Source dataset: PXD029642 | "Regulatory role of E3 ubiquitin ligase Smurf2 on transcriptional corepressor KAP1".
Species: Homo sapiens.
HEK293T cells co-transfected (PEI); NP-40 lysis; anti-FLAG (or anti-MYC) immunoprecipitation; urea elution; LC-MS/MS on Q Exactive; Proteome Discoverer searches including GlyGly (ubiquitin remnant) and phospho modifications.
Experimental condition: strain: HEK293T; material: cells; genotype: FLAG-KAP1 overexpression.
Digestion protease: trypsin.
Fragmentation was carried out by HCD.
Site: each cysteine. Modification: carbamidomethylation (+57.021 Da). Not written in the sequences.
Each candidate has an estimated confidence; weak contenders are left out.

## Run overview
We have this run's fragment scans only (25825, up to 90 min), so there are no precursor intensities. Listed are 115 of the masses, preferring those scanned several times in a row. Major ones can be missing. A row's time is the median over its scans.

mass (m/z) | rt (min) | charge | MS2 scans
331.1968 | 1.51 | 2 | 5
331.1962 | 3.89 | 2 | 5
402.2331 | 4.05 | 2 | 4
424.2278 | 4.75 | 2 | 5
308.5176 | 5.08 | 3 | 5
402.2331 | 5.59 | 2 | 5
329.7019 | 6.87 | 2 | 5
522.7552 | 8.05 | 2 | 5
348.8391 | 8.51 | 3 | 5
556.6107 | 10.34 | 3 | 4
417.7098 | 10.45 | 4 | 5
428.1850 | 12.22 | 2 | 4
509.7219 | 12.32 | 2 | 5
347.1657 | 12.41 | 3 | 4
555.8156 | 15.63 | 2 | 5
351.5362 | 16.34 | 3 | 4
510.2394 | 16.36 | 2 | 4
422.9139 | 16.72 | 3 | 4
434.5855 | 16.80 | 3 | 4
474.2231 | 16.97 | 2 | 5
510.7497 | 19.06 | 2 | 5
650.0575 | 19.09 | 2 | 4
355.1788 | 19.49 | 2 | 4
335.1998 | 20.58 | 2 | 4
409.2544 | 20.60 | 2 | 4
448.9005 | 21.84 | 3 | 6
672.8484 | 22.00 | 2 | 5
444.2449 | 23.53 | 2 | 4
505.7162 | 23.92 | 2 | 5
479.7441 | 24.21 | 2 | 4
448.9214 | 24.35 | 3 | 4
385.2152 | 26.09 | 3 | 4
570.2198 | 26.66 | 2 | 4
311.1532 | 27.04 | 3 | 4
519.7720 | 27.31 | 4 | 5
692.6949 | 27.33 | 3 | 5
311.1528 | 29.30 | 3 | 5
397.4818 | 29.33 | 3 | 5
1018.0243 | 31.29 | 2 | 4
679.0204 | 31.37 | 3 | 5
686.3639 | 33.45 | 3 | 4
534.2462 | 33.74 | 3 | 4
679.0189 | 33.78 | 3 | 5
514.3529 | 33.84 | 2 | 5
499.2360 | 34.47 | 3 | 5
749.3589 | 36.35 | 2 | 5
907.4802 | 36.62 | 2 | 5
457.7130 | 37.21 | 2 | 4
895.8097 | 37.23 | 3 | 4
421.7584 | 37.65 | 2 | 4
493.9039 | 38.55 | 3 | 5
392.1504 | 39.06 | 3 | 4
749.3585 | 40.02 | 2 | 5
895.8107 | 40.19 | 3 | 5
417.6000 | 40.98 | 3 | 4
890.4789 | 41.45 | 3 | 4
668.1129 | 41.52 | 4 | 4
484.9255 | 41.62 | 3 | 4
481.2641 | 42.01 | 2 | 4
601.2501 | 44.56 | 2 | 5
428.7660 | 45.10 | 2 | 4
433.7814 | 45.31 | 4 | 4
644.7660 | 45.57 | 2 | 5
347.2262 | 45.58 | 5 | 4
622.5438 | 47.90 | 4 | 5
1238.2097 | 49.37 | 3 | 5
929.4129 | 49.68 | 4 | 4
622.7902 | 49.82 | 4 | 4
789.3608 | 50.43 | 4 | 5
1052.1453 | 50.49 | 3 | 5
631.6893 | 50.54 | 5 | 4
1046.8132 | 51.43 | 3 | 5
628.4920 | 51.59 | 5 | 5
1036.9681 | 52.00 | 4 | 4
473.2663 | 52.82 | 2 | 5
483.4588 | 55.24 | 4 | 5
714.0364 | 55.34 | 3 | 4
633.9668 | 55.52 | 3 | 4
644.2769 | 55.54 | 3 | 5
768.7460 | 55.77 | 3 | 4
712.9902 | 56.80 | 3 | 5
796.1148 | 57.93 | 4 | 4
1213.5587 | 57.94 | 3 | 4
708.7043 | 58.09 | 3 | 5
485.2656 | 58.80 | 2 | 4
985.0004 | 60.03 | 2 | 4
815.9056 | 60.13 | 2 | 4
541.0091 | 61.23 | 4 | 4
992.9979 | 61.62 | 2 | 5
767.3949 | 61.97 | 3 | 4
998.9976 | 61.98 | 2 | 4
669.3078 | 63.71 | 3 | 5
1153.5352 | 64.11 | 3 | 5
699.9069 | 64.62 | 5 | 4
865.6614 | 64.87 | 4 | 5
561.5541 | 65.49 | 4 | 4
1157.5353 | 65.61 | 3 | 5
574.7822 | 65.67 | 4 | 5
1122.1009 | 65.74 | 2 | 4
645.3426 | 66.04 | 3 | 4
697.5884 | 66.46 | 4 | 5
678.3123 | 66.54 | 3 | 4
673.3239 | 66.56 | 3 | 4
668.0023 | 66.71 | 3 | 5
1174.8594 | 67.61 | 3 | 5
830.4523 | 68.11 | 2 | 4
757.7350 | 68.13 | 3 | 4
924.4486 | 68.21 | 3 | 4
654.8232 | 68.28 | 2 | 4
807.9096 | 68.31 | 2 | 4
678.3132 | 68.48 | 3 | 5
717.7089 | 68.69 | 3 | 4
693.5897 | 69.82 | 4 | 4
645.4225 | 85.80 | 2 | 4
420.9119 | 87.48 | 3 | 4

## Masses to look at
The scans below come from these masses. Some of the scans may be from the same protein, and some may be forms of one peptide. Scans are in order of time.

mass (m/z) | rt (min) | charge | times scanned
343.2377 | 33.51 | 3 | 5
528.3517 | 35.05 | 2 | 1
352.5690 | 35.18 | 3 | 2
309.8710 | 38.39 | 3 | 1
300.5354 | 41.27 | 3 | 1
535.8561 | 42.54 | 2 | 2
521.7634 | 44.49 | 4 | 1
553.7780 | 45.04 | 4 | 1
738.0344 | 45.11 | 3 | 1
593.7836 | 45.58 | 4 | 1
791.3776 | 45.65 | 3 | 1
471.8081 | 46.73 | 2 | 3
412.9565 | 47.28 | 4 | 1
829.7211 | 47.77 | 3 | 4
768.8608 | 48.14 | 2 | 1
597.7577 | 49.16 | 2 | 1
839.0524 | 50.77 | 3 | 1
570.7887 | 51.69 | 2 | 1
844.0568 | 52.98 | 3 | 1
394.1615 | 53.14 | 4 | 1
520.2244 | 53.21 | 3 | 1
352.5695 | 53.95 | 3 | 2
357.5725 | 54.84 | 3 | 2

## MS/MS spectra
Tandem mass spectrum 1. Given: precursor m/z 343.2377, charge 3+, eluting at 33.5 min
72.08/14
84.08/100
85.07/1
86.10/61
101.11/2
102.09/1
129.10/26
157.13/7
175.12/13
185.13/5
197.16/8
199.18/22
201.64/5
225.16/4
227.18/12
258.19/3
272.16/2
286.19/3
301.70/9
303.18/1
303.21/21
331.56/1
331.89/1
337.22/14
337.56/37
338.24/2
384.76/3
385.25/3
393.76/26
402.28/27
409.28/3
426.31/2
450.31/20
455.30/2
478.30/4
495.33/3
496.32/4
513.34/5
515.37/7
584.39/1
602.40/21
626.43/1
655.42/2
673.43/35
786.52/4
Proposed peptide: KLLASLVKR (confidence 0.99)
Protein: Transcription intermediary factor 1-beta (TRIM28, Q13263)
Fragment assignments:
  72.08 imm(V)
  84.08 imm(K-NH3)
  86.10 imm(L/I)
  101.11 a1
  157.13 internal LA-CO
  175.12 y1
  185.13 internal LA
  199.18 internal LL-CO
  201.64 y3(2+)
  225.16 b2-NH3
  227.18 internal LL
  258.19 y4(2+)
  272.16 internal LAS
  286.19 y2-NH3
  301.70 y5(2+)
  303.21 y2
  337.22 y6(2+)
  337.56 precursor-NH3(3+)
  384.76 y7-H2O(2+)
  393.76 y7(2+)
  402.28 y3
  409.28 b4-NH3
  426.31 b4
  450.31 y8(2+)
  495.33 b5-H2O
  496.32 b5-NH3
  513.34 b5
  515.37 y4
  584.39 y5-H2O
  602.40 y5
  626.43 b6
  655.42 y6-H2O
  673.43 y6
  786.52 y7

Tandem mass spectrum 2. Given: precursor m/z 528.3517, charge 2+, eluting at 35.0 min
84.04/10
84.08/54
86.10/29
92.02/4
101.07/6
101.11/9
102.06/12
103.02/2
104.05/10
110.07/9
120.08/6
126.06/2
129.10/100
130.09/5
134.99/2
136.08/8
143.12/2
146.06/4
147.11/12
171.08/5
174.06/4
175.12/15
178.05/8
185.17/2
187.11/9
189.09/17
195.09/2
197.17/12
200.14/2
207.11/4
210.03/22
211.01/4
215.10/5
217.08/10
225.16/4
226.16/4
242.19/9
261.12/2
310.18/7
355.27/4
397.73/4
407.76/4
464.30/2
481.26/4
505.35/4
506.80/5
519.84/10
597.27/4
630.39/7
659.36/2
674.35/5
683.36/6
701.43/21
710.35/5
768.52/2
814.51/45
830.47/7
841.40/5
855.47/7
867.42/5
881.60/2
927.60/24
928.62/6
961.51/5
Against scan 1, the neutral mass is about 28.00 Da heavier. The peaks in common include scan 1's y1. Moved by the same mass, divided by the ion's charge: scan 1's y5 to 630.39, y6 to 701.43, y7 to 814.51, y7(2+) to 407.76, y8(2+) to 464.30.
Proposed peptide: KLLAS[Formyl]LVKR (confidence 0.70) or KLLASLVK[Formyl]R (confidence 0.15) or anything else (confidence 0.15)
Protein: Transcription intermediary factor 1-beta (TRIM28, Q13263)
Fragment assignments, taking the likeliest candidate:
  84.08 imm(K-NH3)
  86.10 imm(L/I)
  101.11 a1
  175.12 y1
  225.16 b2-NH3
  242.19 b2
  355.27 b3
  407.76 y7(2+)
  464.30 y8(2+)
  519.84 precursor-NH3(2+)
  630.39 y5
  701.43 y6
  814.51 y7
  927.60 y8

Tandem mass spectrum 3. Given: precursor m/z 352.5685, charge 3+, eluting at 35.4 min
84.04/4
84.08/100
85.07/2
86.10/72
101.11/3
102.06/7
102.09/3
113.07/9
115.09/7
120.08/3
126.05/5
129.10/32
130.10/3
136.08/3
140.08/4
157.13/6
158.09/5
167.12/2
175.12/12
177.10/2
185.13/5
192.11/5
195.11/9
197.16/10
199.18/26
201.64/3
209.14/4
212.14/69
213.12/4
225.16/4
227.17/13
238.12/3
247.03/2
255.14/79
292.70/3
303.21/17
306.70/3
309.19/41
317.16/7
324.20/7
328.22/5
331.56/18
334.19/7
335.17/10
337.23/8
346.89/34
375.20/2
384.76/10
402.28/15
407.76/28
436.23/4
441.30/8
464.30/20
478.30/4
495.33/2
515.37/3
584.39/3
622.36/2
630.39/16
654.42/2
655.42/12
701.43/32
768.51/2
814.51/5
Relative to scan 1, the neutral mass is about 27.99 Da heavier. Shared peaks include that scan's y1, y2, y3, y3(2+) and y4. Moved by the same mass, divided by the ion's charge: scan 1's b6 to 654.42, y5 to 630.39, y6 to 701.43, y7 to 814.51, y7(2+) to 407.76.
Proposed peptide: KLLAS[Formyl]LVKR (confidence 0.90)
Protein: Transcription intermediary factor 1-beta (TRIM28, Q13263)
Fragment assignments:
  84.08 imm(K-NH3)
  86.10 imm(L/I)
  101.11 a1
  158.09 y1-NH3
  175.12 y1
  201.64 y3(2+)
  225.16 b2-NH3
  303.21 y2
  306.70 y5-H2O(2+)
  346.89 precursor-NH3(3+)
  402.28 y3
  407.76 y7(2+)
  464.30 y8(2+)
  515.37 y4
  630.39 y5
  654.42 b6
  701.43 y6
  814.51 y7

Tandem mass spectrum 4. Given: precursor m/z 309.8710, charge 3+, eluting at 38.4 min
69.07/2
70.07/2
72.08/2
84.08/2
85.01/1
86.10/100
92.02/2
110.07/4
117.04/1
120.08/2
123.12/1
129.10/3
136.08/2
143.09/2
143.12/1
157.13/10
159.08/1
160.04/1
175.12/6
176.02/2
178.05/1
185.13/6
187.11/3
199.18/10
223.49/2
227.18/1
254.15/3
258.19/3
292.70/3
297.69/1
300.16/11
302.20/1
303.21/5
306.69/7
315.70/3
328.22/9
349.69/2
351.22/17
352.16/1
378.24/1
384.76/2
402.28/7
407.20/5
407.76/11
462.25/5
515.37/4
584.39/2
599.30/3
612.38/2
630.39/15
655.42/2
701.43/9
Relative to scan 3, the neutral mass is about 128.09 Da lighter. Recurring here: that scan's y1, y2, y3, y4, y5, y6 and y7(2+).
Proposed peptide: LLAS[Formyl]LVKR (confidence 0.90)
Protein: Transcription intermediary factor 1-beta (TRIM28, Q13263)
Fragment assignments:
  72.08 imm(V)
  84.08 imm(K-NH3)
  86.10 imm(L/I)
  157.13 internal LA-CO
  175.12 y1
  185.13 internal LA
  199.18 a2
  227.18 b2
  258.19 y4(2+)
  300.16 internal LAS[Formyl]
  303.21 y2
  306.69 y5-H2O(2+)
  315.70 y5(2+)
  351.22 y6(2+)
  402.28 y3
  407.76 y7(2+)
  515.37 y4
  612.38 y5-H2O
  630.39 y5
  701.43 y6

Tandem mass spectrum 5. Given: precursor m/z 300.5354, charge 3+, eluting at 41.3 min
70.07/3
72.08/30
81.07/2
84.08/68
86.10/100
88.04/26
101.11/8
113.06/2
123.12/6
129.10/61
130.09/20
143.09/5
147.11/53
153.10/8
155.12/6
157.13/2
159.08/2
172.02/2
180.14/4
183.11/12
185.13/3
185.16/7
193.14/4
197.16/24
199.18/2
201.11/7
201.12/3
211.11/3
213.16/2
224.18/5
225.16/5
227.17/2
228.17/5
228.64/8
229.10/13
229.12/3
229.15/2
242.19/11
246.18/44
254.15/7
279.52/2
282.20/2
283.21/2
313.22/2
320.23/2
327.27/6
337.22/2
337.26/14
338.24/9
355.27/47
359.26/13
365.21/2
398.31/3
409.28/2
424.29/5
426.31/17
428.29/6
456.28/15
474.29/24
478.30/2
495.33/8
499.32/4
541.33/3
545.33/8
Against scan 3, the neutral mass is about 156.10 Da lighter. Moved by the same mass: that scan's y2 to 147.11 (y1 here), y3 to 246.18 (y2 here), y4 to 359.26 (y3 here), y5 to 474.29 (y4 here), y6 to 545.33 (y5 here).
Proposed peptide: KLLAS[Formyl]LVK (confidence 0.90)
Protein: Transcription intermediary factor 1-beta (TRIM28, Q13263)
Fragment assignments:
  72.08 imm(V)
  84.08 imm(K-NH3)
  86.10 imm(L/I)
  101.11 a1
  129.10 y1-H2O
  130.09 y1-NH3
  147.11 y1
  157.13 internal LA-CO
  180.14 y3(2+)
  185.13 internal LA
  185.16 internal LV-CO
  199.18 internal LL-CO
  201.12 internal S[Formyl]L-CO
  211.11 internal S[Formyl]L-H2O
  213.16 internal LV
  224.18 b2-H2O
  225.16 b2-NH3
  227.17 internal LL
  228.17 y2-H2O
  228.64 y4-H2O(2+)
  229.12 internal S[Formyl]L
  242.19 b2
  246.18 y2
  327.27 a3
  337.26 b3-H2O
  338.24 b3-NH3
  355.27 b3
  359.26 y3
  398.31 a4
  409.28 b4-NH3
  426.31 b4
  456.28 y4-H2O
  474.29 y4
  541.33 b5
  545.33 y5

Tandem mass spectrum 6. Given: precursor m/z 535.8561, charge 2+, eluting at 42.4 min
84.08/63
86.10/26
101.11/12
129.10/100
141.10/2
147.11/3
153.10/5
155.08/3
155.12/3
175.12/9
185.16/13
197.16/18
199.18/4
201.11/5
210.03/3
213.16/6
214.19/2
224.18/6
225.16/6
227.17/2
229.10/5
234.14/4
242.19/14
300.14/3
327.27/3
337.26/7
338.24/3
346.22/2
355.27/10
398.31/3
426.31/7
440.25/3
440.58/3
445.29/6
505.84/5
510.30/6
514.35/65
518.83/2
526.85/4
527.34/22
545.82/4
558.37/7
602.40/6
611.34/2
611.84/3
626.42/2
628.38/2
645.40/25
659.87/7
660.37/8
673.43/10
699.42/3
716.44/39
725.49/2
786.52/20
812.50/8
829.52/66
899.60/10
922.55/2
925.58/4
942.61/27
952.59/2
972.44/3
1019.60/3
Relative to scan 1, the neutral mass is about 43.01 Da heavier. Recurring here: that scan's b4, b6 and y1. Moved by the same mass: that scan's y2 to 346.22, y3 to 445.29, y4 to 558.37, y5 to 645.40, y6 to 716.44.
Proposed peptide: KLLASLVK[Carbamyl]R (confidence 0.90)
Protein: Transcription intermediary factor 1-beta (TRIM28, Q13263)
Fragment assignments:
  84.08 imm(K-NH3)
  86.10 imm(L/I)
  101.11 a1
  175.12 y1
  185.16 internal LV-CO
  199.18 internal LL-CO
  213.16 internal LV
  214.19 a2
  224.18 b2-H2O
  225.16 b2-NH3
  227.17 internal LL
  242.19 b2
  327.27 a3
  337.26 b3-H2O
  338.24 b3-NH3
  346.22 y2
  355.27 b3
  398.31 a4
  426.31 b4
  445.29 y3
  526.85 precursor-H2O(2+)
  527.34 precursor-NH3(2+)
  558.37 y4
  626.42 b6
  628.38 y5-NH3
  645.40 y5
  699.42 y6-NH3
  716.44 y6
  725.49 b7
  812.50 y7-NH3
  829.52 y7
  925.58 y8-NH3
  942.61 y8

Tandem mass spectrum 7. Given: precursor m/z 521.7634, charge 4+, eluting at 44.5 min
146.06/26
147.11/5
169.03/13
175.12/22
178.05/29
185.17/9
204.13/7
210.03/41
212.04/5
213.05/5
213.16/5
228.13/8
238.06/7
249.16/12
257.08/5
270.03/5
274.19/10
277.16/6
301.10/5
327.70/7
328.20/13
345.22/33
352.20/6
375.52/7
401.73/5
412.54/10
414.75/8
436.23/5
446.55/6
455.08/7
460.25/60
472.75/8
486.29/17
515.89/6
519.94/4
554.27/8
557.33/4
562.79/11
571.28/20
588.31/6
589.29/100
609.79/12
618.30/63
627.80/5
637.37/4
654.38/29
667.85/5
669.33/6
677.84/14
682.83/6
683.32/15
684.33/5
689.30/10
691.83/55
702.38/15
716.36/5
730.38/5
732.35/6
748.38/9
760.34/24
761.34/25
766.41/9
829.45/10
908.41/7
Proposed peptide: LNAHKDHQYQFLEDAVR (confidence 0.99)
Protein: Transcription intermediary factor 1-beta (TRIM28, Q13263)
Fragment assignments:
  175.12 y1
  228.13 b2
  274.19 y2
  328.20 y3-NH3
  345.22 y3
  412.54 b10(3+)
  436.23 b4
  460.25 y4
  554.27 b9(2+)
  571.28 y5-H2O
  589.29 y5
  609.79 b10-NH3(2+)
  618.30 b10(2+)
  682.83 b11-H2O(2+)
  683.32 b11-NH3(2+)
  691.83 b11(2+)
  702.38 y6
  748.38 b12(2+)

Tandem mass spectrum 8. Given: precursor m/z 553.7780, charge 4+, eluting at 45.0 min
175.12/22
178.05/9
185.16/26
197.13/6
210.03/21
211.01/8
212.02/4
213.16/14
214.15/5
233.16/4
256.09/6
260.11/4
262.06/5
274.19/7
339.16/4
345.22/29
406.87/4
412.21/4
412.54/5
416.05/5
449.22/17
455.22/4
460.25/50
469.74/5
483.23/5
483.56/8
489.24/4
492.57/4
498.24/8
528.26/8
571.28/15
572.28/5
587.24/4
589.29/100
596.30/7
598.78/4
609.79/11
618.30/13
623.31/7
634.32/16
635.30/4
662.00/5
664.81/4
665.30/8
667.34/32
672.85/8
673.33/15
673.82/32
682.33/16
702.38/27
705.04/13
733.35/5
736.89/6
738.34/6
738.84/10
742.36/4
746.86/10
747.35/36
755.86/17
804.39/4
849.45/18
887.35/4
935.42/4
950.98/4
Compared with scan 7, the neutral mass is about 128.06 Da heavier. Shared peaks include that scan's y1, y2, y3, y4, y5 and y6. Moved by the same mass, divided by the ion's charge: that scan's b9(2+) to 618.30 (b10(2+) here), b10(2+) to 682.33 (b11(2+) here), b10(3+) to 455.22 (b11(3+) here), b11(2+) to 755.86 (b12(2+) here).
Proposed peptide: QLNAHKDHQYQFLEDAVR (confidence 0.90)
Protein: Transcription intermediary factor 1-beta (TRIM28, Q13263)
Fragment assignments:
  175.12 y1
  214.15 a2
  274.19 y2
  339.16 b3-NH3
  345.22 y3
  455.22 b11(3+)
  460.25 y4
  528.26 b9-NH3(2+)
  571.28 y5-H2O
  589.29 y5
  609.79 b10-NH3(2+)
  618.30 b10(2+)
  673.33 b11-H2O(2+)
  673.82 b11-NH3(2+)
  682.33 b11(2+)
  702.38 y6
  746.86 b12-H2O(2+)
  747.35 b12-NH3(2+)
  755.86 b12(2+)
  849.45 y7

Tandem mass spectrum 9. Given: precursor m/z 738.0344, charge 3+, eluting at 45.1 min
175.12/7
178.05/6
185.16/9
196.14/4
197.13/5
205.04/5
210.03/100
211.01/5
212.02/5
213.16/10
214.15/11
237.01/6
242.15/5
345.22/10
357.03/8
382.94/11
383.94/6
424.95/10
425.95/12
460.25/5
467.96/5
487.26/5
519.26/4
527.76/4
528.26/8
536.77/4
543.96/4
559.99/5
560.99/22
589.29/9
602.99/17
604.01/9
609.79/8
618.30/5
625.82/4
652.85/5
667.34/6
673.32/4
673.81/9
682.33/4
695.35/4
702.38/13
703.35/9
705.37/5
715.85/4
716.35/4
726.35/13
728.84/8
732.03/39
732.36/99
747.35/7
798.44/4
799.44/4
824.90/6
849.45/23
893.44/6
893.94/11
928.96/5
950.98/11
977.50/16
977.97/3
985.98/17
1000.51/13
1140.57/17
The same neutral mass as scan 8, in a different charge state and at about the same time. The peaks in common include scan 8's b10(2+), b11(2+), y1, y3, y4, y5, y6 and y7.
Proposed peptide: QLNAHKDHQYQFLEDAVR (confidence 0.99)
Protein: Transcription intermediary factor 1-beta (TRIM28, Q13263)
Fragment assignments:
  175.12 y1
  214.15 a2
  242.15 b2
  345.22 y3
  460.25 y4
  527.76 b9-H2O(2+)
  528.26 b9-NH3(2+)
  536.77 b9(2+)
  589.29 y5
  609.79 b10-NH3(2+)
  618.30 b10(2+)
  625.82 y10-H2O(2+)
  673.32 b11-H2O(2+)
  673.81 b11-NH3(2+)
  682.33 b11(2+)
  702.38 y6
  703.35 y11(2+)
  732.03 precursor-H2O(3+)
  732.36 precursor-NH3(3+)
  747.35 b12-NH3(2+)
  849.45 y7
  893.44 y14(2+)
  893.94 y14(2+) isotope
  928.96 y15(2+)
  977.50 y8
  985.98 y16(2+)
  1140.57 y9

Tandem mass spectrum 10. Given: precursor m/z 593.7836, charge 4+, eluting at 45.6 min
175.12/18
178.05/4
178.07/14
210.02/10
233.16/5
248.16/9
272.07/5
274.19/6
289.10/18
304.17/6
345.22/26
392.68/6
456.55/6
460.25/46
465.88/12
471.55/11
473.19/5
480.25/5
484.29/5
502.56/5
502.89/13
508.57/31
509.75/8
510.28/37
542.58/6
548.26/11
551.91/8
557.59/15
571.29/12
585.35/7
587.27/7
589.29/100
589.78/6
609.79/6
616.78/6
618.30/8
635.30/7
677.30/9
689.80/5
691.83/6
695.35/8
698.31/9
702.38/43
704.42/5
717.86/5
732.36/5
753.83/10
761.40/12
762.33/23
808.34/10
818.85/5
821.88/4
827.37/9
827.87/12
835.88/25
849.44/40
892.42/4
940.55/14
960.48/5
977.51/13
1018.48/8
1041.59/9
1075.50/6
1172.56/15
Compared with scan 8, this peptide measures about 160.02 Da heavier. Shared peaks include that scan's y1, y2, y3, y4, y5, y6 and y7. Moved by the same mass, divided by the ion's charge: that scan's b10(2+) to 698.31 (b11(2+) here), b11(2+) to 762.33 (b12(2+) here), b11(3+) to 508.57 (b12(3+) here), b12(2+) to 835.88 (b13(2+) here).
Proposed peptide: CQLNAHKDHQYQFLEDAVR (confidence 0.99)
Protein: Transcription intermediary factor 1-beta (TRIM28, Q13263)
Fragment assignments:
  175.12 y1
  272.07 b2-NH3
  274.19 y2
  289.10 b2
  345.22 y3
  460.25 y4
  465.88 b11(3+)
  480.25 y8-H2O(2+)
  508.57 b12(3+)
  557.59 b13(3+)
  571.29 y5-H2O
  589.29 y5
  616.78 b10(2+)
  689.80 b11-NH3(2+)
  695.35 y17(3+)
  698.31 b11(2+)
  702.38 y6
  753.83 b12-NH3(2+)
  762.33 b12(2+)
  827.37 b13-NH3(2+)
  827.87 b13-NH3(2+) isotope
  835.88 b13(2+)
  849.44 y7
  892.42 b14(2+)
  960.48 y8-NH3
  977.51 y8

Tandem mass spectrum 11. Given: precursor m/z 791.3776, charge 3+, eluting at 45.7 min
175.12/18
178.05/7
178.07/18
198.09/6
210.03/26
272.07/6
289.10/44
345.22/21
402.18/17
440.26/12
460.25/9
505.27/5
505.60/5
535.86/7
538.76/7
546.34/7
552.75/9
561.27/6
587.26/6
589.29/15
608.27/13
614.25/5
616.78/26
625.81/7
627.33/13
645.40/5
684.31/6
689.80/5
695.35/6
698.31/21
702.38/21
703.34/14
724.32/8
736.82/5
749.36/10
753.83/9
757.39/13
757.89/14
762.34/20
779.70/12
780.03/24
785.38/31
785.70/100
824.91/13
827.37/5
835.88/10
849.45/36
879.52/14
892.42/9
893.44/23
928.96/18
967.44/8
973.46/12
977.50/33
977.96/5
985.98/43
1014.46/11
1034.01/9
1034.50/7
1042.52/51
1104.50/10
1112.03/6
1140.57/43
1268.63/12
The same neutral mass as scan 10, in a different charge state and at about the same time. The peaks in common include scan 10's y1, y3, y4, y5, y6, y7, y8 and y17(3+).
Proposed peptide: CQLNAHKDHQYQFLEDAVR (confidence 0.99)
Protein: Transcription intermediary factor 1-beta (TRIM28, Q13263)
Fragment assignments:
  175.12 y1
  272.07 b2-NH3
  289.10 b2
  345.22 y3
  402.18 b3
  460.25 y4
  552.75 b9(2+)
  587.26 b5
  589.29 y5
  608.27 b10-NH3(2+)
  616.78 b10(2+)
  625.81 y10-H2O(2+)
  689.80 b11-NH3(2+)
  695.35 y17(3+)
  698.31 b11(2+)
  702.38 y6
  703.34 y11(2+)
  724.32 b6
  753.83 b12-NH3(2+)
  762.34 b12(2+)
  785.38 precursor-H2O(3+)
  785.70 precursor-NH3(3+)
  824.91 y13(2+)
  827.37 b13-NH3(2+)
  835.88 b13(2+)
  849.45 y7
  892.42 b14(2+)
  893.44 y14(2+)
  928.96 y15(2+)
  967.44 b8
  977.50 y8
  985.98 y16(2+)
  1014.46 b16(2+)
  1034.01 y17-NH3(2+)
  1042.52 y17(2+)
  1104.50 b9
  1140.57 y9
  1268.63 y10

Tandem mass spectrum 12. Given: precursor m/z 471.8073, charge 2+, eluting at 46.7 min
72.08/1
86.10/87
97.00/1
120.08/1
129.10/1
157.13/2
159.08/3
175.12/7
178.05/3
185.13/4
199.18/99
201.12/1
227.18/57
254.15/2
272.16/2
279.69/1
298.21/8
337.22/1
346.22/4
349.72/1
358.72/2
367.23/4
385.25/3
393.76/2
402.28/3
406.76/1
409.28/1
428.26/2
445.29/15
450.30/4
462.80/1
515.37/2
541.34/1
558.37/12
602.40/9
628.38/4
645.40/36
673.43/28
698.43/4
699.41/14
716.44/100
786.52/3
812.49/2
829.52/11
Compared with scan 6, this peptide measures about 128.10 Da lighter. Shared peaks include that scan's y1, y2, y3, y4, y5, y6 and y7. Shifted by that mass: scan 6's b3 to 227.18 (b2 here), b4 to 298.21 (b3 here).
Proposed peptide: LLASLVK[Carbamyl]R (confidence 0.90)
Protein: Transcription intermediary factor 1-beta (TRIM28, Q13263)
Fragment assignments:
  72.08 imm(V)
  86.10 imm(L/I)
  157.13 internal LA-CO
  159.08 internal AS
  175.12 y1
  185.13 internal LA
  199.18 a2
  201.12 internal SL
  227.18 b2
  254.15 internal LAS-H2O
  272.16 internal LAS
  279.69 y4(2+)
  298.21 b3
  346.22 y2
  349.72 y6-H2O(2+)
  358.72 y6(2+)
  367.23 b4-H2O
  385.25 b4
  406.76 y7-NH3(2+)
  428.26 y3-NH3
  445.29 y3
  462.80 precursor-H2O(2+)
  541.34 y4-NH3
  558.37 y4
  628.38 y5-NH3
  645.40 y5
  698.43 y6-H2O
  699.41 y6-NH3
  716.44 y6
  812.49 y7-NH3
  829.52 y7

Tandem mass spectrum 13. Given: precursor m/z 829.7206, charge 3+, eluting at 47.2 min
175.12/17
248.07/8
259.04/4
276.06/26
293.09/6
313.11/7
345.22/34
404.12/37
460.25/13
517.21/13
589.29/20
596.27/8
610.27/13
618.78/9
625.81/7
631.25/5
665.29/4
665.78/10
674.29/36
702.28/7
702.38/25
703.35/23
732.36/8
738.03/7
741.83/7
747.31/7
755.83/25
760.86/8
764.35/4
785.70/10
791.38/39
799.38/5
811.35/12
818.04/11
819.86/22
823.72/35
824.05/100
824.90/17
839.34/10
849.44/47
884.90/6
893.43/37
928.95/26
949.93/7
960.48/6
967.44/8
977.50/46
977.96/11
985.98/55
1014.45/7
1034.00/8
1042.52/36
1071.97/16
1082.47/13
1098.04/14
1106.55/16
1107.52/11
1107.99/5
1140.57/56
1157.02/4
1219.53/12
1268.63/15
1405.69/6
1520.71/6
Relative to scan 11, this peptide measures about 115.03 Da heavier. Recurring here: that scan's y9, y10, y11(2+), y13(2+), y14(2+), y15(2+), y16(2+) and y17(2+). Shifted by that mass: scan 11's b2 to 404.12 (b3 here), b3 to 517.21 (b4 here), b5 to 702.28 (b6 here), b6 to 839.34 (b7 here), b8 to 1082.47 (b9 here).
Proposed peptide: DCQLNAHKDHQYQFLEDAVR (confidence 0.99)
Protein: Transcription intermediary factor 1-beta (TRIM28, Q13263)
Fragment assignments:
  175.12 y1
  248.07 a2
  276.06 b2
  345.22 y3
  404.12 b3
  460.25 y4
  517.21 b4
  589.29 y5
  610.27 b10(2+)
  625.81 y10-H2O(2+)
  631.25 b5
  665.29 b11-H2O(2+)
  665.78 b11-NH3(2+)
  674.29 b11(2+)
  702.28 b6
  702.38 y6
  703.35 y11(2+)
  738.03 y18(3+)
  747.31 b12-NH3(2+)
  755.83 b12(2+)
  760.86 y12(2+)
  791.38 y19(3+)
  811.35 b13-NH3(2+)
  819.86 b13(2+)
  823.72 precursor-H2O(3+)
  824.05 precursor-NH3(3+)
  824.90 y13(2+)
  839.34 b7
  849.44 y7
  893.43 y14(2+)
  928.95 y15(2+)
  949.93 b15(2+)
  960.48 y8-NH3
  967.44 b8
  977.50 y8
  985.98 y16(2+)
  1014.45 b16(2+)
  1034.00 y17-NH3(2+)
  1042.52 y17(2+)
  1071.97 b17(2+)
  1082.47 b9
  1098.04 y18-NH3(2+)
  1106.55 y18(2+)
  1140.57 y9
  1157.02 b19(2+)
  1219.53 b10
  1268.63 y10
  1405.69 y11
  1520.71 y12

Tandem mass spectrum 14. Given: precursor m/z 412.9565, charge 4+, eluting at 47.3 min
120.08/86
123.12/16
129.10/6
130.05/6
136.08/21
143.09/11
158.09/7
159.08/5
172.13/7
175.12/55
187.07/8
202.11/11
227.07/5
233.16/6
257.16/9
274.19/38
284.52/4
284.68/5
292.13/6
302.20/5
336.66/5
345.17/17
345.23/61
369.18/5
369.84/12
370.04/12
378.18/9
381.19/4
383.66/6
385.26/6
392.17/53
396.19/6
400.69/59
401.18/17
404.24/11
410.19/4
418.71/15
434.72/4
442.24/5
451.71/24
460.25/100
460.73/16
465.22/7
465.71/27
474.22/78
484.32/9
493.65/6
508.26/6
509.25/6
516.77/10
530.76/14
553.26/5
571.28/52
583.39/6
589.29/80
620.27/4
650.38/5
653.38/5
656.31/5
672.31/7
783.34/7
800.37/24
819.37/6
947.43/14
Relative to scan 7, the neutral mass is about 435.23 Da lighter. The peaks in common include scan 7's y1, y2, y3, y4 and y5. Moved by the same mass, divided by the ion's charge: that scan's b9(2+) to 336.66 (b5(2+) here), b10(2+) to 400.69 (b6(2+) here), b11(2+) to 474.22 (b7(2+) here), b12(2+) to 530.76 (b8(2+) here).
Proposed peptide: KDHQYQFLEDAVR (confidence 0.99)
Protein: Transcription intermediary factor 1-beta (TRIM28, Q13263)
Fragment assignments:
  120.08 imm(F)
  136.08 imm(Y)
  158.09 y1-NH3
  159.08 internal DA-CO
  175.12 y1
  187.07 internal DA
  257.16 y2-NH3
  274.19 y2
  292.13 internal QY
  336.66 b5(2+)
  345.23 y3
  381.19 b3
  392.17 b6-NH3(2+)
  400.69 b6(2+)
  442.24 y4-H2O
  460.25 y4
  465.22 b7-H2O(2+)
  465.71 b7-NH3(2+)
  474.22 b7(2+)
  509.25 b4
  530.76 b8(2+)
  571.28 y5-H2O
  589.29 y5
  672.31 b5
  783.34 b6-NH3
  800.37 b6
  947.43 b7

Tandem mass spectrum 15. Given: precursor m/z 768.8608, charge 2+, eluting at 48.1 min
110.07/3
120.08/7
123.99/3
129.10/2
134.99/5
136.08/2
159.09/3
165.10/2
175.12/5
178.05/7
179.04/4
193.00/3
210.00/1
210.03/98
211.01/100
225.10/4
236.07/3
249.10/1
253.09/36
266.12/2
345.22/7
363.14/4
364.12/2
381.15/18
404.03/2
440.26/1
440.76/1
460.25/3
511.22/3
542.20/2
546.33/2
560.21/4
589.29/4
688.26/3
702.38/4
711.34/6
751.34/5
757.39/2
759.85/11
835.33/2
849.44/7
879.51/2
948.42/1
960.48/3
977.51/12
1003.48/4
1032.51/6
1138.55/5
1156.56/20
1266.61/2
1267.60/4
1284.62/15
Proposed peptide: no reliable match

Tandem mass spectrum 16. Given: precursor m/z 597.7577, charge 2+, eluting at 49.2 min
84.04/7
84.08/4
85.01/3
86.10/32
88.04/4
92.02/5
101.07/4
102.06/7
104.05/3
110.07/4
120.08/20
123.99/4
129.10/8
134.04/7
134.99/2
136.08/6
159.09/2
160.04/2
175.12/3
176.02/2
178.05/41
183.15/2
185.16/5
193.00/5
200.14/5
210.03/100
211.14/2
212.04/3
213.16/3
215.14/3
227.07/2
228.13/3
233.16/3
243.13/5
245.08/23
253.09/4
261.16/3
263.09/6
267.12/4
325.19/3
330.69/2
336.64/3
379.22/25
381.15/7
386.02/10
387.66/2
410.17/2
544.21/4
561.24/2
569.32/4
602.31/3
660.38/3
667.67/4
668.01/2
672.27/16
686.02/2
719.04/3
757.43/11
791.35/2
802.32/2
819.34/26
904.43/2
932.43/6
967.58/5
Proposed peptide: DHQYQFLED (confidence 0.99)
Protein: Transcription intermediary factor 1-beta (TRIM28, Q13263)
Fragment assignments:
  84.04 imm(E-H2O)
  86.10 imm(L/I)
  88.04 a1
  101.07 imm(Q)
  102.06 imm(E)
  110.07 imm(H)
  120.08 imm(F)
  134.04 y1
  136.08 imm(Y)
  245.08 y2-H2O
  253.09 b2
  263.09 y2
  336.64 b5(2+)
  381.15 b3
  410.17 b6(2+)
  544.21 b4
  672.27 b5
  791.35 a6
  802.32 b6-NH3
  819.34 b6
  904.43 a7
  932.43 b7

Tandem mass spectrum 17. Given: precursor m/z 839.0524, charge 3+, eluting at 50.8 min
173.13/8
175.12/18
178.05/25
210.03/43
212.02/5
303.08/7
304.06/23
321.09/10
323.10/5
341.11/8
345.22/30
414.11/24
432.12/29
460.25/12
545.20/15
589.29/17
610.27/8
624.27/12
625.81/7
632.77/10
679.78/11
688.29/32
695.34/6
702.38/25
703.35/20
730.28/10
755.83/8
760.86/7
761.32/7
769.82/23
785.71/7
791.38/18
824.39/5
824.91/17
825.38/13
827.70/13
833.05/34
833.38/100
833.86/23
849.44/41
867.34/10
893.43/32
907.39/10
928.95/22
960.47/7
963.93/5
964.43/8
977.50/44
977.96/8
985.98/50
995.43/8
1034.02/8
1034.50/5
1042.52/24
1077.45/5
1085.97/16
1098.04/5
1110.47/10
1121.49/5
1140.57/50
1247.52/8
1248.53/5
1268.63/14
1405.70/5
Relative to scan 13, the neutral mass is about 28.00 Da heavier. The peaks in common include scan 13's y11(2+), y12(2+), y13(2+), y14(2+), y15(2+), y16(2+), y17(2+) and y19(3+). Shifted by that mass: that scan's b2 to 304.06, b3 to 432.12, b4 to 545.20, b6 to 730.28, b7 to 867.34.
Proposed peptide: [Formyl]-DCQLNAHKDHQYQFLEDAVR (confidence 0.85) or anything else (confidence 0.15)
Protein: Transcription intermediary factor 1-beta (TRIM28, Q13263)
Fragment assignments:
  175.12 y1
  304.06 b2
  345.22 y3
  414.11 b3-H2O
  432.12 b3
  460.25 y4
  545.20 b4
  589.29 y5
  624.27 b10(2+)
  625.81 y10-H2O(2+)
  679.78 b11-NH3(2+)
  688.29 b11(2+)
  695.34 y17(3+)
  702.38 y6
  703.35 y11(2+)
  730.28 b6
  760.86 y12(2+)
  761.32 b12-NH3(2+)
  769.82 b12(2+)
  791.38 y19(3+)
  824.91 y13(2+)
  833.05 precursor-H2O(3+)
  833.38 precursor-NH3(3+)
  833.86 b13(2+)
  849.44 y7
  867.34 b7
  893.43 y14(2+)
  907.39 b14(2+)
  928.95 y15(2+)
  960.47 y8-NH3
  963.93 b15(2+)
  964.43 b15(2+) isotope
  977.50 y8
  985.98 y16(2+)
  995.43 b8
  1034.02 y17-NH3(2+)
  1042.52 y17(2+)
  1077.45 b17-NH3(2+)
  1085.97 b17(2+)
  1098.04 y18-NH3(2+)
  1110.47 b9
  1121.49 b18(2+)
  1140.57 y9
  1247.52 b10
  1268.63 y10
  1405.70 y11

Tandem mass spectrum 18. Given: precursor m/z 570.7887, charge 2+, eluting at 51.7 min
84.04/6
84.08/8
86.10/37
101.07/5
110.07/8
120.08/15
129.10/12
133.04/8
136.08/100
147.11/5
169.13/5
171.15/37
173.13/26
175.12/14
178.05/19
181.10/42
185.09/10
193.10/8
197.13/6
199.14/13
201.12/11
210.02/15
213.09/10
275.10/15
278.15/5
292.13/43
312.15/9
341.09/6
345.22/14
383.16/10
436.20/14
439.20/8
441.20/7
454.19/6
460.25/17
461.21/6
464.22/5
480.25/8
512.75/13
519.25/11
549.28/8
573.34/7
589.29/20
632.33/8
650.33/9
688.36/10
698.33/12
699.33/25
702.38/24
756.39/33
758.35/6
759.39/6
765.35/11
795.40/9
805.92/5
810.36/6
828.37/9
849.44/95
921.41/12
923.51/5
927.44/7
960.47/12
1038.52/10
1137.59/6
Against scan 14, the neutral mass is about 508.23 Da lighter. Shared peaks include that scan's y1, y3, y4 and y5. Shifted by that mass: scan 14's b6 to 292.13 (b2 here), b7 to 439.20 (b3 here).
Proposed peptide: YQFLEDAVR (confidence 0.99)
Protein: Transcription intermediary factor 1-beta (TRIM28, Q13263)
Fragment assignments:
  84.04 imm(E-H2O)
  86.10 imm(L/I)
  101.07 imm(Q)
  120.08 imm(F)
  136.08 imm(Y)
  175.12 y1
  275.10 b2-NH3
  292.13 b2
  345.22 y3
  439.20 b3
  460.25 y4
  480.25 y8-H2O(2+)
  589.29 y5
  702.38 y6
  849.44 y7
  960.47 y8-NH3

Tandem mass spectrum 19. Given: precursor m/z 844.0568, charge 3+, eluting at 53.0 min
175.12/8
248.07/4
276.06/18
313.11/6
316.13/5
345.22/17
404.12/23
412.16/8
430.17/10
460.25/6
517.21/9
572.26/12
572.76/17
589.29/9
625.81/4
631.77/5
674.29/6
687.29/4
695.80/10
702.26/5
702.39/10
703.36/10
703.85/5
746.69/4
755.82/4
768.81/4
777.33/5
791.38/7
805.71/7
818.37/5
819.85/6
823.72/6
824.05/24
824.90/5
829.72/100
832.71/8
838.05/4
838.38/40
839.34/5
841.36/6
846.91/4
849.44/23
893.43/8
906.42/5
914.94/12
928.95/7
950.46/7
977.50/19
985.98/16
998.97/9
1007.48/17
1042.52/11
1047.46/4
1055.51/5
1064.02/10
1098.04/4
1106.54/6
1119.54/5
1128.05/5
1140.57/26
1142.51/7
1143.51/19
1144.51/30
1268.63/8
Against scan 13, this peptide measures about 43.01 Da heavier. The peaks in common include scan 13's y3, y4, y5, y6, y7, y8, y9 and y10. Moved by the same mass, divided by the ion's charge: that scan's b10(2+) to 631.77, b11(2+) to 695.80, b12(2+) to 777.33, b13(2+) to 841.36, y14(2+) to 914.94.
Proposed peptide: DCQLNAHK[Carbamyl]DHQYQFLEDAVR (confidence 0.80) or anything else (confidence 0.20)
Protein: Transcription intermediary factor 1-beta (TRIM28, Q13263), if the peptide is right
Fragment assignments:
  175.12 y1
  248.07 a2
  276.06 b2
  345.22 y3
  404.12 b3
  460.25 y4
  517.21 b4
  589.29 y5
  625.81 y10-H2O(2+)
  631.77 b10(2+)
  687.29 b11-NH3(2+)
  695.80 b11(2+)
  702.39 y6
  768.81 b12-NH3(2+)
  777.33 b12(2+)
  805.71 y19(3+)
  838.05 precursor-H2O(3+)
  838.38 precursor-NH3(3+)
  839.34 b7
  841.36 b13(2+)
  849.44 y7
  906.42 y14-NH3(2+)
  914.94 y14(2+)
  950.46 y15(2+)
  977.50 y8
  998.97 y16-NH3(2+)
  1007.48 y16(2+)
  1055.51 y17-NH3(2+)
  1064.02 y17(2+)
  1119.54 y18-NH3(2+)
  1128.05 y18(2+)
  1140.57 y9
  1268.63 y10

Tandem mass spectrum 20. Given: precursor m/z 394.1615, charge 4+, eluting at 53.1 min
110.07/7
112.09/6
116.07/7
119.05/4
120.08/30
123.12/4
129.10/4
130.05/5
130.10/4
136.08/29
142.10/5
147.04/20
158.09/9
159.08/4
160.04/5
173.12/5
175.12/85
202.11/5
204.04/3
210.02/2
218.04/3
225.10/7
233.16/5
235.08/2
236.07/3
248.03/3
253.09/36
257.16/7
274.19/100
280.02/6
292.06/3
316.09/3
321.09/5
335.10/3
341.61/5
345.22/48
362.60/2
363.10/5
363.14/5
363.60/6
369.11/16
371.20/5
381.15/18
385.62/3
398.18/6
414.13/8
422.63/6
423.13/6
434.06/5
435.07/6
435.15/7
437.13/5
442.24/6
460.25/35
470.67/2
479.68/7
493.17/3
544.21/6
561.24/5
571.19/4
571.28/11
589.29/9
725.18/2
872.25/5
Proposed peptide: no reliable match

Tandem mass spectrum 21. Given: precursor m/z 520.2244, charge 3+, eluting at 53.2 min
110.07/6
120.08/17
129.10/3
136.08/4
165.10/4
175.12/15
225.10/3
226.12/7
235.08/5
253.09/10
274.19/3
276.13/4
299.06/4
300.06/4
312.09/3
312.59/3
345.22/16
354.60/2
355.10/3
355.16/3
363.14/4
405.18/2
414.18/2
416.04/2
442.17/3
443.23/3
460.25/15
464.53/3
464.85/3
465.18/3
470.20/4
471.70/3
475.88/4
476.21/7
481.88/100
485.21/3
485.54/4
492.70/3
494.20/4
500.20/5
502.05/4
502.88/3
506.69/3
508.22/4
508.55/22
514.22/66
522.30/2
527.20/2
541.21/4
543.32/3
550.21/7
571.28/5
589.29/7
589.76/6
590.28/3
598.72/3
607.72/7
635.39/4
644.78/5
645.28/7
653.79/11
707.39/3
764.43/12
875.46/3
Compared with scan 14, the neutral mass is about 90.15 Da lighter. Shared peaks include that scan's y1, y2, y3 and y4.
Proposed peptide: DHQYQFLEDAVR with a calcium ion in place of two protons (+37.947 Da) (unlocalised) (confidence 0.90)
Protein: Transcription intermediary factor 1-beta (TRIM28, Q13263)
Fragment assignments:
  110.07 imm(H)
  120.08 imm(F)
  136.08 imm(Y)
  175.12 y1
  225.10 a2
  235.08 b2-H2O
  253.09 b2
  274.19 y2
  276.13 internal QF
  345.22 y3
  363.14 b3-H2O
  443.23 y4-NH3
  460.25 y4
  481.88 y11(3+)
  514.22 precursor-H2O(3+)
  541.21 b8-H2O(2+)
  550.21 b8(2+)
  589.76 y9(2+)
  598.72 b9-H2O(2+)
  607.72 b9(2+)
  644.78 y10-H2O(2+)
  645.28 y10-NH3(2+)
  653.79 y10(2+)

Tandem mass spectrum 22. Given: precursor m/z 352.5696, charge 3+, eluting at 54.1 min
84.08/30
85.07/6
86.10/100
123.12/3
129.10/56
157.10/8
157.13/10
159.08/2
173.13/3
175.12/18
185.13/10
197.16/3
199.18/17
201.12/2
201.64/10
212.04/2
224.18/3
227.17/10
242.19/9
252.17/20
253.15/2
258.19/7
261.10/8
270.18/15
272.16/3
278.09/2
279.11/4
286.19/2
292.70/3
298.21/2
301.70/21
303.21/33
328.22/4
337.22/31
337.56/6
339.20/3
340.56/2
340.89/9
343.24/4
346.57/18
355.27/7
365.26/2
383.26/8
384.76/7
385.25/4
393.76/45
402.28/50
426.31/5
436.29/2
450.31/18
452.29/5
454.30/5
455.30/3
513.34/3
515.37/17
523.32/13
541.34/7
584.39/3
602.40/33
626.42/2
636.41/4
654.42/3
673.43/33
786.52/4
Same precursor as scan 3, but 19 min later. A modification may sit on another residue here, which would move the fragments between the two sites. Shared peaks include scan 3's b6, y1, y2, y3, y3(2+) and y4.
Proposed peptide: [Formyl]-KLLASLVKR (confidence 0.90)
Protein: Transcription intermediary factor 1-beta (TRIM28, Q13263)
Fragment assignments:
  84.08 imm(K-NH3)
  86.10 imm(L/I)
  129.10 a1
  157.10 b1
  157.13 internal LA-CO
  159.08 internal AS
  173.13 internal SL-CO
  175.12 y1
  185.13 internal LA
  199.18 internal LL-CO
  201.12 internal SL
  201.64 y3(2+)
  227.17 internal LL
  242.19 a2
  252.17 b2-H2O
  258.19 y4(2+)
  270.18 b2
  272.16 internal LAS
  286.19 y2-NH3
  292.70 y5-H2O(2+)
  298.21 internal LLA
  301.70 y5(2+)
  303.21 y2
  328.22 y6-H2O(2+)
  337.22 y6(2+)
  346.57 precursor-H2O(3+)
  355.27 a3
  365.26 b3-H2O
  383.26 b3
  384.76 y7-H2O(2+)
  385.25 y3-NH3
  393.76 y7(2+)
  402.28 y3
  426.31 a4
  436.29 b4-H2O
  450.31 y8(2+)
  454.30 b4
  513.34 a5
  515.37 y4
  523.32 b5-H2O
  541.34 b5
  584.39 y5-H2O
  602.40 y5
  626.42 a6
  636.41 b6-H2O
  654.42 b6
  673.43 y6
  786.52 y7

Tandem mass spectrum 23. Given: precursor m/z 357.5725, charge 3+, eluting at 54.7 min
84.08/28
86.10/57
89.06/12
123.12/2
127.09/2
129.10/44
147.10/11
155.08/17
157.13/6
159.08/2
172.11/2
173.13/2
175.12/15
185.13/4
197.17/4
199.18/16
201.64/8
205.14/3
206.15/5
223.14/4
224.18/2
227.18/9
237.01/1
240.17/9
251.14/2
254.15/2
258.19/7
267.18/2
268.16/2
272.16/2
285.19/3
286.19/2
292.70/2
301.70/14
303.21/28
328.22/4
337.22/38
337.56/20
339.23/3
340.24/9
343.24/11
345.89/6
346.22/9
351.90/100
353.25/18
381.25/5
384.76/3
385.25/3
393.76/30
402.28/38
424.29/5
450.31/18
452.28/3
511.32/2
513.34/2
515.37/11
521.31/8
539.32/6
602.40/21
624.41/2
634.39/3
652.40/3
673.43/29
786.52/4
Relative to scan 1, this peptide measures about 43.00 Da heavier. Recurring here: that scan's y4(2+), y5, y5(2+), y6, y6(2+), y7, y7(2+) and y8(2+).
Proposed peptide: [Carbamyl]-KLLASLVKR (confidence 0.90)
Protein: Transcription intermediary factor 1-beta (TRIM28, Q13263)
Fragment assignments:
  84.08 imm(K-NH3)
  86.10 imm(L/I)
  157.13 internal LA-CO
  159.08 internal AS
  172.11 b1
  175.12 y1
  185.13 internal LA
  199.18 internal LL-CO
  201.64 y3(2+)
  227.18 internal LL
  254.15 internal LAS-H2O
  258.19 y4(2+)
  267.18 b2-H2O
  268.16 b2-NH3
  272.16 internal LAS
  285.19 b2
  286.19 y2-NH3
  292.70 y5-H2O(2+)
  301.70 y5(2+)
  303.21 y2
  328.22 y6-H2O(2+)
  337.22 y6(2+)
  351.90 precursor-NH3(3+)
  381.25 b3-NH3
  384.76 b7(2+)
  385.25 y3-NH3
  393.76 y7(2+)
  402.28 y3
  450.31 y8(2+)
  452.28 b4-NH3
  515.37 y4
  539.32 b5-NH3
  602.40 y5
  652.40 b6-NH3
  673.43 y6
  786.52 y7

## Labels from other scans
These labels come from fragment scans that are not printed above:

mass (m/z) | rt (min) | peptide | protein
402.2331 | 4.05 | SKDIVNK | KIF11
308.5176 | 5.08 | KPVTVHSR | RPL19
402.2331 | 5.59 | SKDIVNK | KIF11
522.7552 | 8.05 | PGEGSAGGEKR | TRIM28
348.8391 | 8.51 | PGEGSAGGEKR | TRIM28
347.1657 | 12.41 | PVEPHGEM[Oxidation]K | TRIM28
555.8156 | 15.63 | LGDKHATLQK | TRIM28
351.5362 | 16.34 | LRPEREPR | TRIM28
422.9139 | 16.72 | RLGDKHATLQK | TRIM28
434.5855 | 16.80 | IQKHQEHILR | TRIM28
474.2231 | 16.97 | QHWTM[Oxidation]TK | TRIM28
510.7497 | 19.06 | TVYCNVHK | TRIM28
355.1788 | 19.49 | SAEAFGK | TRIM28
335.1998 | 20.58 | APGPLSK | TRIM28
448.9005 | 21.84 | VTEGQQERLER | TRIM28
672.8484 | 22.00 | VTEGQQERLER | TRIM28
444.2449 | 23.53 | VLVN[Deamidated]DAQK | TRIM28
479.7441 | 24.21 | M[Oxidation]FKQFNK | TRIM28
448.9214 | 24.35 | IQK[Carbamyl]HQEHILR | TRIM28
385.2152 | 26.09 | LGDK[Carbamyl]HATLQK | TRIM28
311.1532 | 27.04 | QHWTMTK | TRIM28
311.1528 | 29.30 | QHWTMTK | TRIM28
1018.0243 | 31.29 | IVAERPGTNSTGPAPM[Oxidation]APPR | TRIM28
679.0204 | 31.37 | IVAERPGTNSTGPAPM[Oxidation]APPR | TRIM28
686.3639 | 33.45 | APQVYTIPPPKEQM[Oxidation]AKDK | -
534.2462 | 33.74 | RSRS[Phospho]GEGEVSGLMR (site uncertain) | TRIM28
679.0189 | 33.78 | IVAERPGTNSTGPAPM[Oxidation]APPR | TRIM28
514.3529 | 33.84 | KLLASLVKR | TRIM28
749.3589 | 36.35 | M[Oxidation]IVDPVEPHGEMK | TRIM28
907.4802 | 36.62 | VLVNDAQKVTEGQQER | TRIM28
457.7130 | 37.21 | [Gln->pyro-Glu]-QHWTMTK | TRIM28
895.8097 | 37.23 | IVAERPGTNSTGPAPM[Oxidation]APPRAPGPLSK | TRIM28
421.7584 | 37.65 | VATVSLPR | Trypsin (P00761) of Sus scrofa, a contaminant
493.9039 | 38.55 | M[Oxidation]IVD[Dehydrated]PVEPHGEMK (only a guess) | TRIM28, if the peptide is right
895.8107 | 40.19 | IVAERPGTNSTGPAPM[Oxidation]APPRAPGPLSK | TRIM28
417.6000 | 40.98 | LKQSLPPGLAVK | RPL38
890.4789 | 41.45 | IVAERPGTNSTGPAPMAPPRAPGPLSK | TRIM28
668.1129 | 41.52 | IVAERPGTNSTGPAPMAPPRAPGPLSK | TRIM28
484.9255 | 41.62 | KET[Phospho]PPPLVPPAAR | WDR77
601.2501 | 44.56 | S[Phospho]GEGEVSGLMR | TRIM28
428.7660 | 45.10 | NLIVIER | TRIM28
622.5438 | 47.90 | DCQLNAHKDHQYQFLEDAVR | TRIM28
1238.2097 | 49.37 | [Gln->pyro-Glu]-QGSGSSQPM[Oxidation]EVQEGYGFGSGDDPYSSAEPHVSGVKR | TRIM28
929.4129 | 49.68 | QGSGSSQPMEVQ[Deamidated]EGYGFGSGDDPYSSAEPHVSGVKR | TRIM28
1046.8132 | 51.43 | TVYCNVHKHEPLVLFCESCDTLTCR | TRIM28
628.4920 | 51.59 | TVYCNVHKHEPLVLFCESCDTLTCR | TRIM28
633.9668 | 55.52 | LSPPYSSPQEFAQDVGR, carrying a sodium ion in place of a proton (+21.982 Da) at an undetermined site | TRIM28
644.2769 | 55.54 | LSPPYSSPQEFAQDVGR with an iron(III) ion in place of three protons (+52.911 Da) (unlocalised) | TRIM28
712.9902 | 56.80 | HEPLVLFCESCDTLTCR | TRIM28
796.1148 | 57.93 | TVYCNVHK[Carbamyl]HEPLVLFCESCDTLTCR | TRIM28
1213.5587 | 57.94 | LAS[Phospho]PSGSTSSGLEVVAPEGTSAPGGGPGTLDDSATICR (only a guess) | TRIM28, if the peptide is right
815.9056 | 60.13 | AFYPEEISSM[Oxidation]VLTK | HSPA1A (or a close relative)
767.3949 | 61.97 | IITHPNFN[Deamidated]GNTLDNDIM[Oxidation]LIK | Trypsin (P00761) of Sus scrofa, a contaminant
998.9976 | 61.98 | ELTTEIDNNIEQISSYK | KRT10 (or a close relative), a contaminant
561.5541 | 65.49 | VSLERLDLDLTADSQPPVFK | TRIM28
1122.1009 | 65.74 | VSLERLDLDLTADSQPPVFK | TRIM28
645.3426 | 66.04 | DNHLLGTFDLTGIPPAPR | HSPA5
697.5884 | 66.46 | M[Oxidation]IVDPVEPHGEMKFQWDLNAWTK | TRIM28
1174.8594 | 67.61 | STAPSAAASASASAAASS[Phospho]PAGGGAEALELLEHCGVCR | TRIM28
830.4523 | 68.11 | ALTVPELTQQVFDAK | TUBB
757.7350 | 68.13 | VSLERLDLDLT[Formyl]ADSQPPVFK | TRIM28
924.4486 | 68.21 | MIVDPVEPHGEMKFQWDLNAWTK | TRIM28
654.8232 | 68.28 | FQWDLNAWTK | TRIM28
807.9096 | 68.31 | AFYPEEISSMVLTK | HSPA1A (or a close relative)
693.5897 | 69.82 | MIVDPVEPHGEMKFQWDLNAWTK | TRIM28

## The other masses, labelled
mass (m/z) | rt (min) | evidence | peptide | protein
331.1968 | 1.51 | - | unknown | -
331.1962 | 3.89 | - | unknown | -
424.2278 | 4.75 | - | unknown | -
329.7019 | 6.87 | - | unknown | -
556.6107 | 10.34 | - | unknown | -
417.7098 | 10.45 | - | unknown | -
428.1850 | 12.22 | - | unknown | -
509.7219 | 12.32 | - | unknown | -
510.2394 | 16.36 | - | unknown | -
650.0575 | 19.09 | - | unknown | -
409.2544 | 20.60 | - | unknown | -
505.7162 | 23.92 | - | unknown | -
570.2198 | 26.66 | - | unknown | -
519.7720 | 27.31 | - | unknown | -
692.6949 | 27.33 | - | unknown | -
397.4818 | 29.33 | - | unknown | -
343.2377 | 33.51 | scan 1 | KLLASLVKR | TRIM28
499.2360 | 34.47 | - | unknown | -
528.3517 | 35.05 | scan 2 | KLLAS[Formyl]LVKR (site uncertain) | TRIM28
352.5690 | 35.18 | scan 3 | KLLAS[Formyl]LVKR | TRIM28
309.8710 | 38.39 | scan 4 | LLAS[Formyl]LVKR | TRIM28
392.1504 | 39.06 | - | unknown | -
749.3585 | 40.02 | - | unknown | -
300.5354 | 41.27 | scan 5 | KLLAS[Formyl]LVK | TRIM28
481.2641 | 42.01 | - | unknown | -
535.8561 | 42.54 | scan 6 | KLLASLVK[Carbamyl]R | TRIM28
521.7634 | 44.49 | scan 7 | LNAHKDHQYQFLEDAVR | TRIM28
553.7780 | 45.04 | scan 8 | QLNAHKDHQYQFLEDAVR | TRIM28
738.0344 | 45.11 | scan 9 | QLNAHKDHQYQFLEDAVR | TRIM28
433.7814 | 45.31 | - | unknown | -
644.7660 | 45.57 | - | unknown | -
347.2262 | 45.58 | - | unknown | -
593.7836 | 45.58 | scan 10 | CQLNAHKDHQYQFLEDAVR | TRIM28
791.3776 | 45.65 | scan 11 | CQLNAHKDHQYQFLEDAVR | TRIM28
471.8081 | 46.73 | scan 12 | LLASLVK[Carbamyl]R | TRIM28
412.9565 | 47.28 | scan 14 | KDHQYQFLEDAVR | TRIM28
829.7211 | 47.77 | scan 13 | DCQLNAHKDHQYQFLEDAVR | TRIM28
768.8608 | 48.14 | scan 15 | unknown | -
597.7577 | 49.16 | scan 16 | DHQYQFLED | TRIM28
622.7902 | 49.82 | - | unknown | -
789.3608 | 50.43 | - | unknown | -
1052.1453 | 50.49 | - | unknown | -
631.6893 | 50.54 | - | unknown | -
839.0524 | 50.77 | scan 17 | [Formyl]-DCQLNAHKDHQYQFLEDAVR | TRIM28
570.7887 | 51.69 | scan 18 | YQFLEDAVR | TRIM28
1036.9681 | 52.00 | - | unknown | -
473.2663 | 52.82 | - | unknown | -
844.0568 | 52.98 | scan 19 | DCQLNAHK[Carbamyl]DHQYQFLEDAVR (uncertain) | TRIM28, if the peptide is right
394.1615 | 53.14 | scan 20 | unknown | -
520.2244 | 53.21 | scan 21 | DHQYQFLEDAVR and a calcium ion in place of two protons (+37.947 Da), position not fixed by the fragments | TRIM28
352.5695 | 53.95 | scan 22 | [Formyl]-KLLASLVKR | TRIM28
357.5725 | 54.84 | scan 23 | [Carbamyl]-KLLASLVKR | TRIM28
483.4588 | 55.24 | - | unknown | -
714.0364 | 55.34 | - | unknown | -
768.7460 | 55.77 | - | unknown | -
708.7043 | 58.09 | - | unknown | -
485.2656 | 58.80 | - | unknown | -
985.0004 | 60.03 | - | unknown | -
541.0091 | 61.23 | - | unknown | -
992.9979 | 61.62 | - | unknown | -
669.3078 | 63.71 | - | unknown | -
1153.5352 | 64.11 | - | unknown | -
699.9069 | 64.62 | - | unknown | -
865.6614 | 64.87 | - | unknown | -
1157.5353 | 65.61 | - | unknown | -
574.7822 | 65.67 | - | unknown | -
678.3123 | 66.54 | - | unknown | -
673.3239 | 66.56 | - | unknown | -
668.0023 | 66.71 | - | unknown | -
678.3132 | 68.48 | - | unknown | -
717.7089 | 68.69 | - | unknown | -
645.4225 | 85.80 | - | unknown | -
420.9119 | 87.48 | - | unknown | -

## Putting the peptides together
- Scans 1, 2, 3, 4, 5, 6, 7, 8, 9, 10, 11, 12, 13, 14, 16, 17, 18, 21, 22 and 23: 11 peptides of Transcription intermediary factor 1-beta (TRIM28, Q13263). These scans cover residues 231-250 and 254-262 of its 835 residues. Scan 19 may belong here too.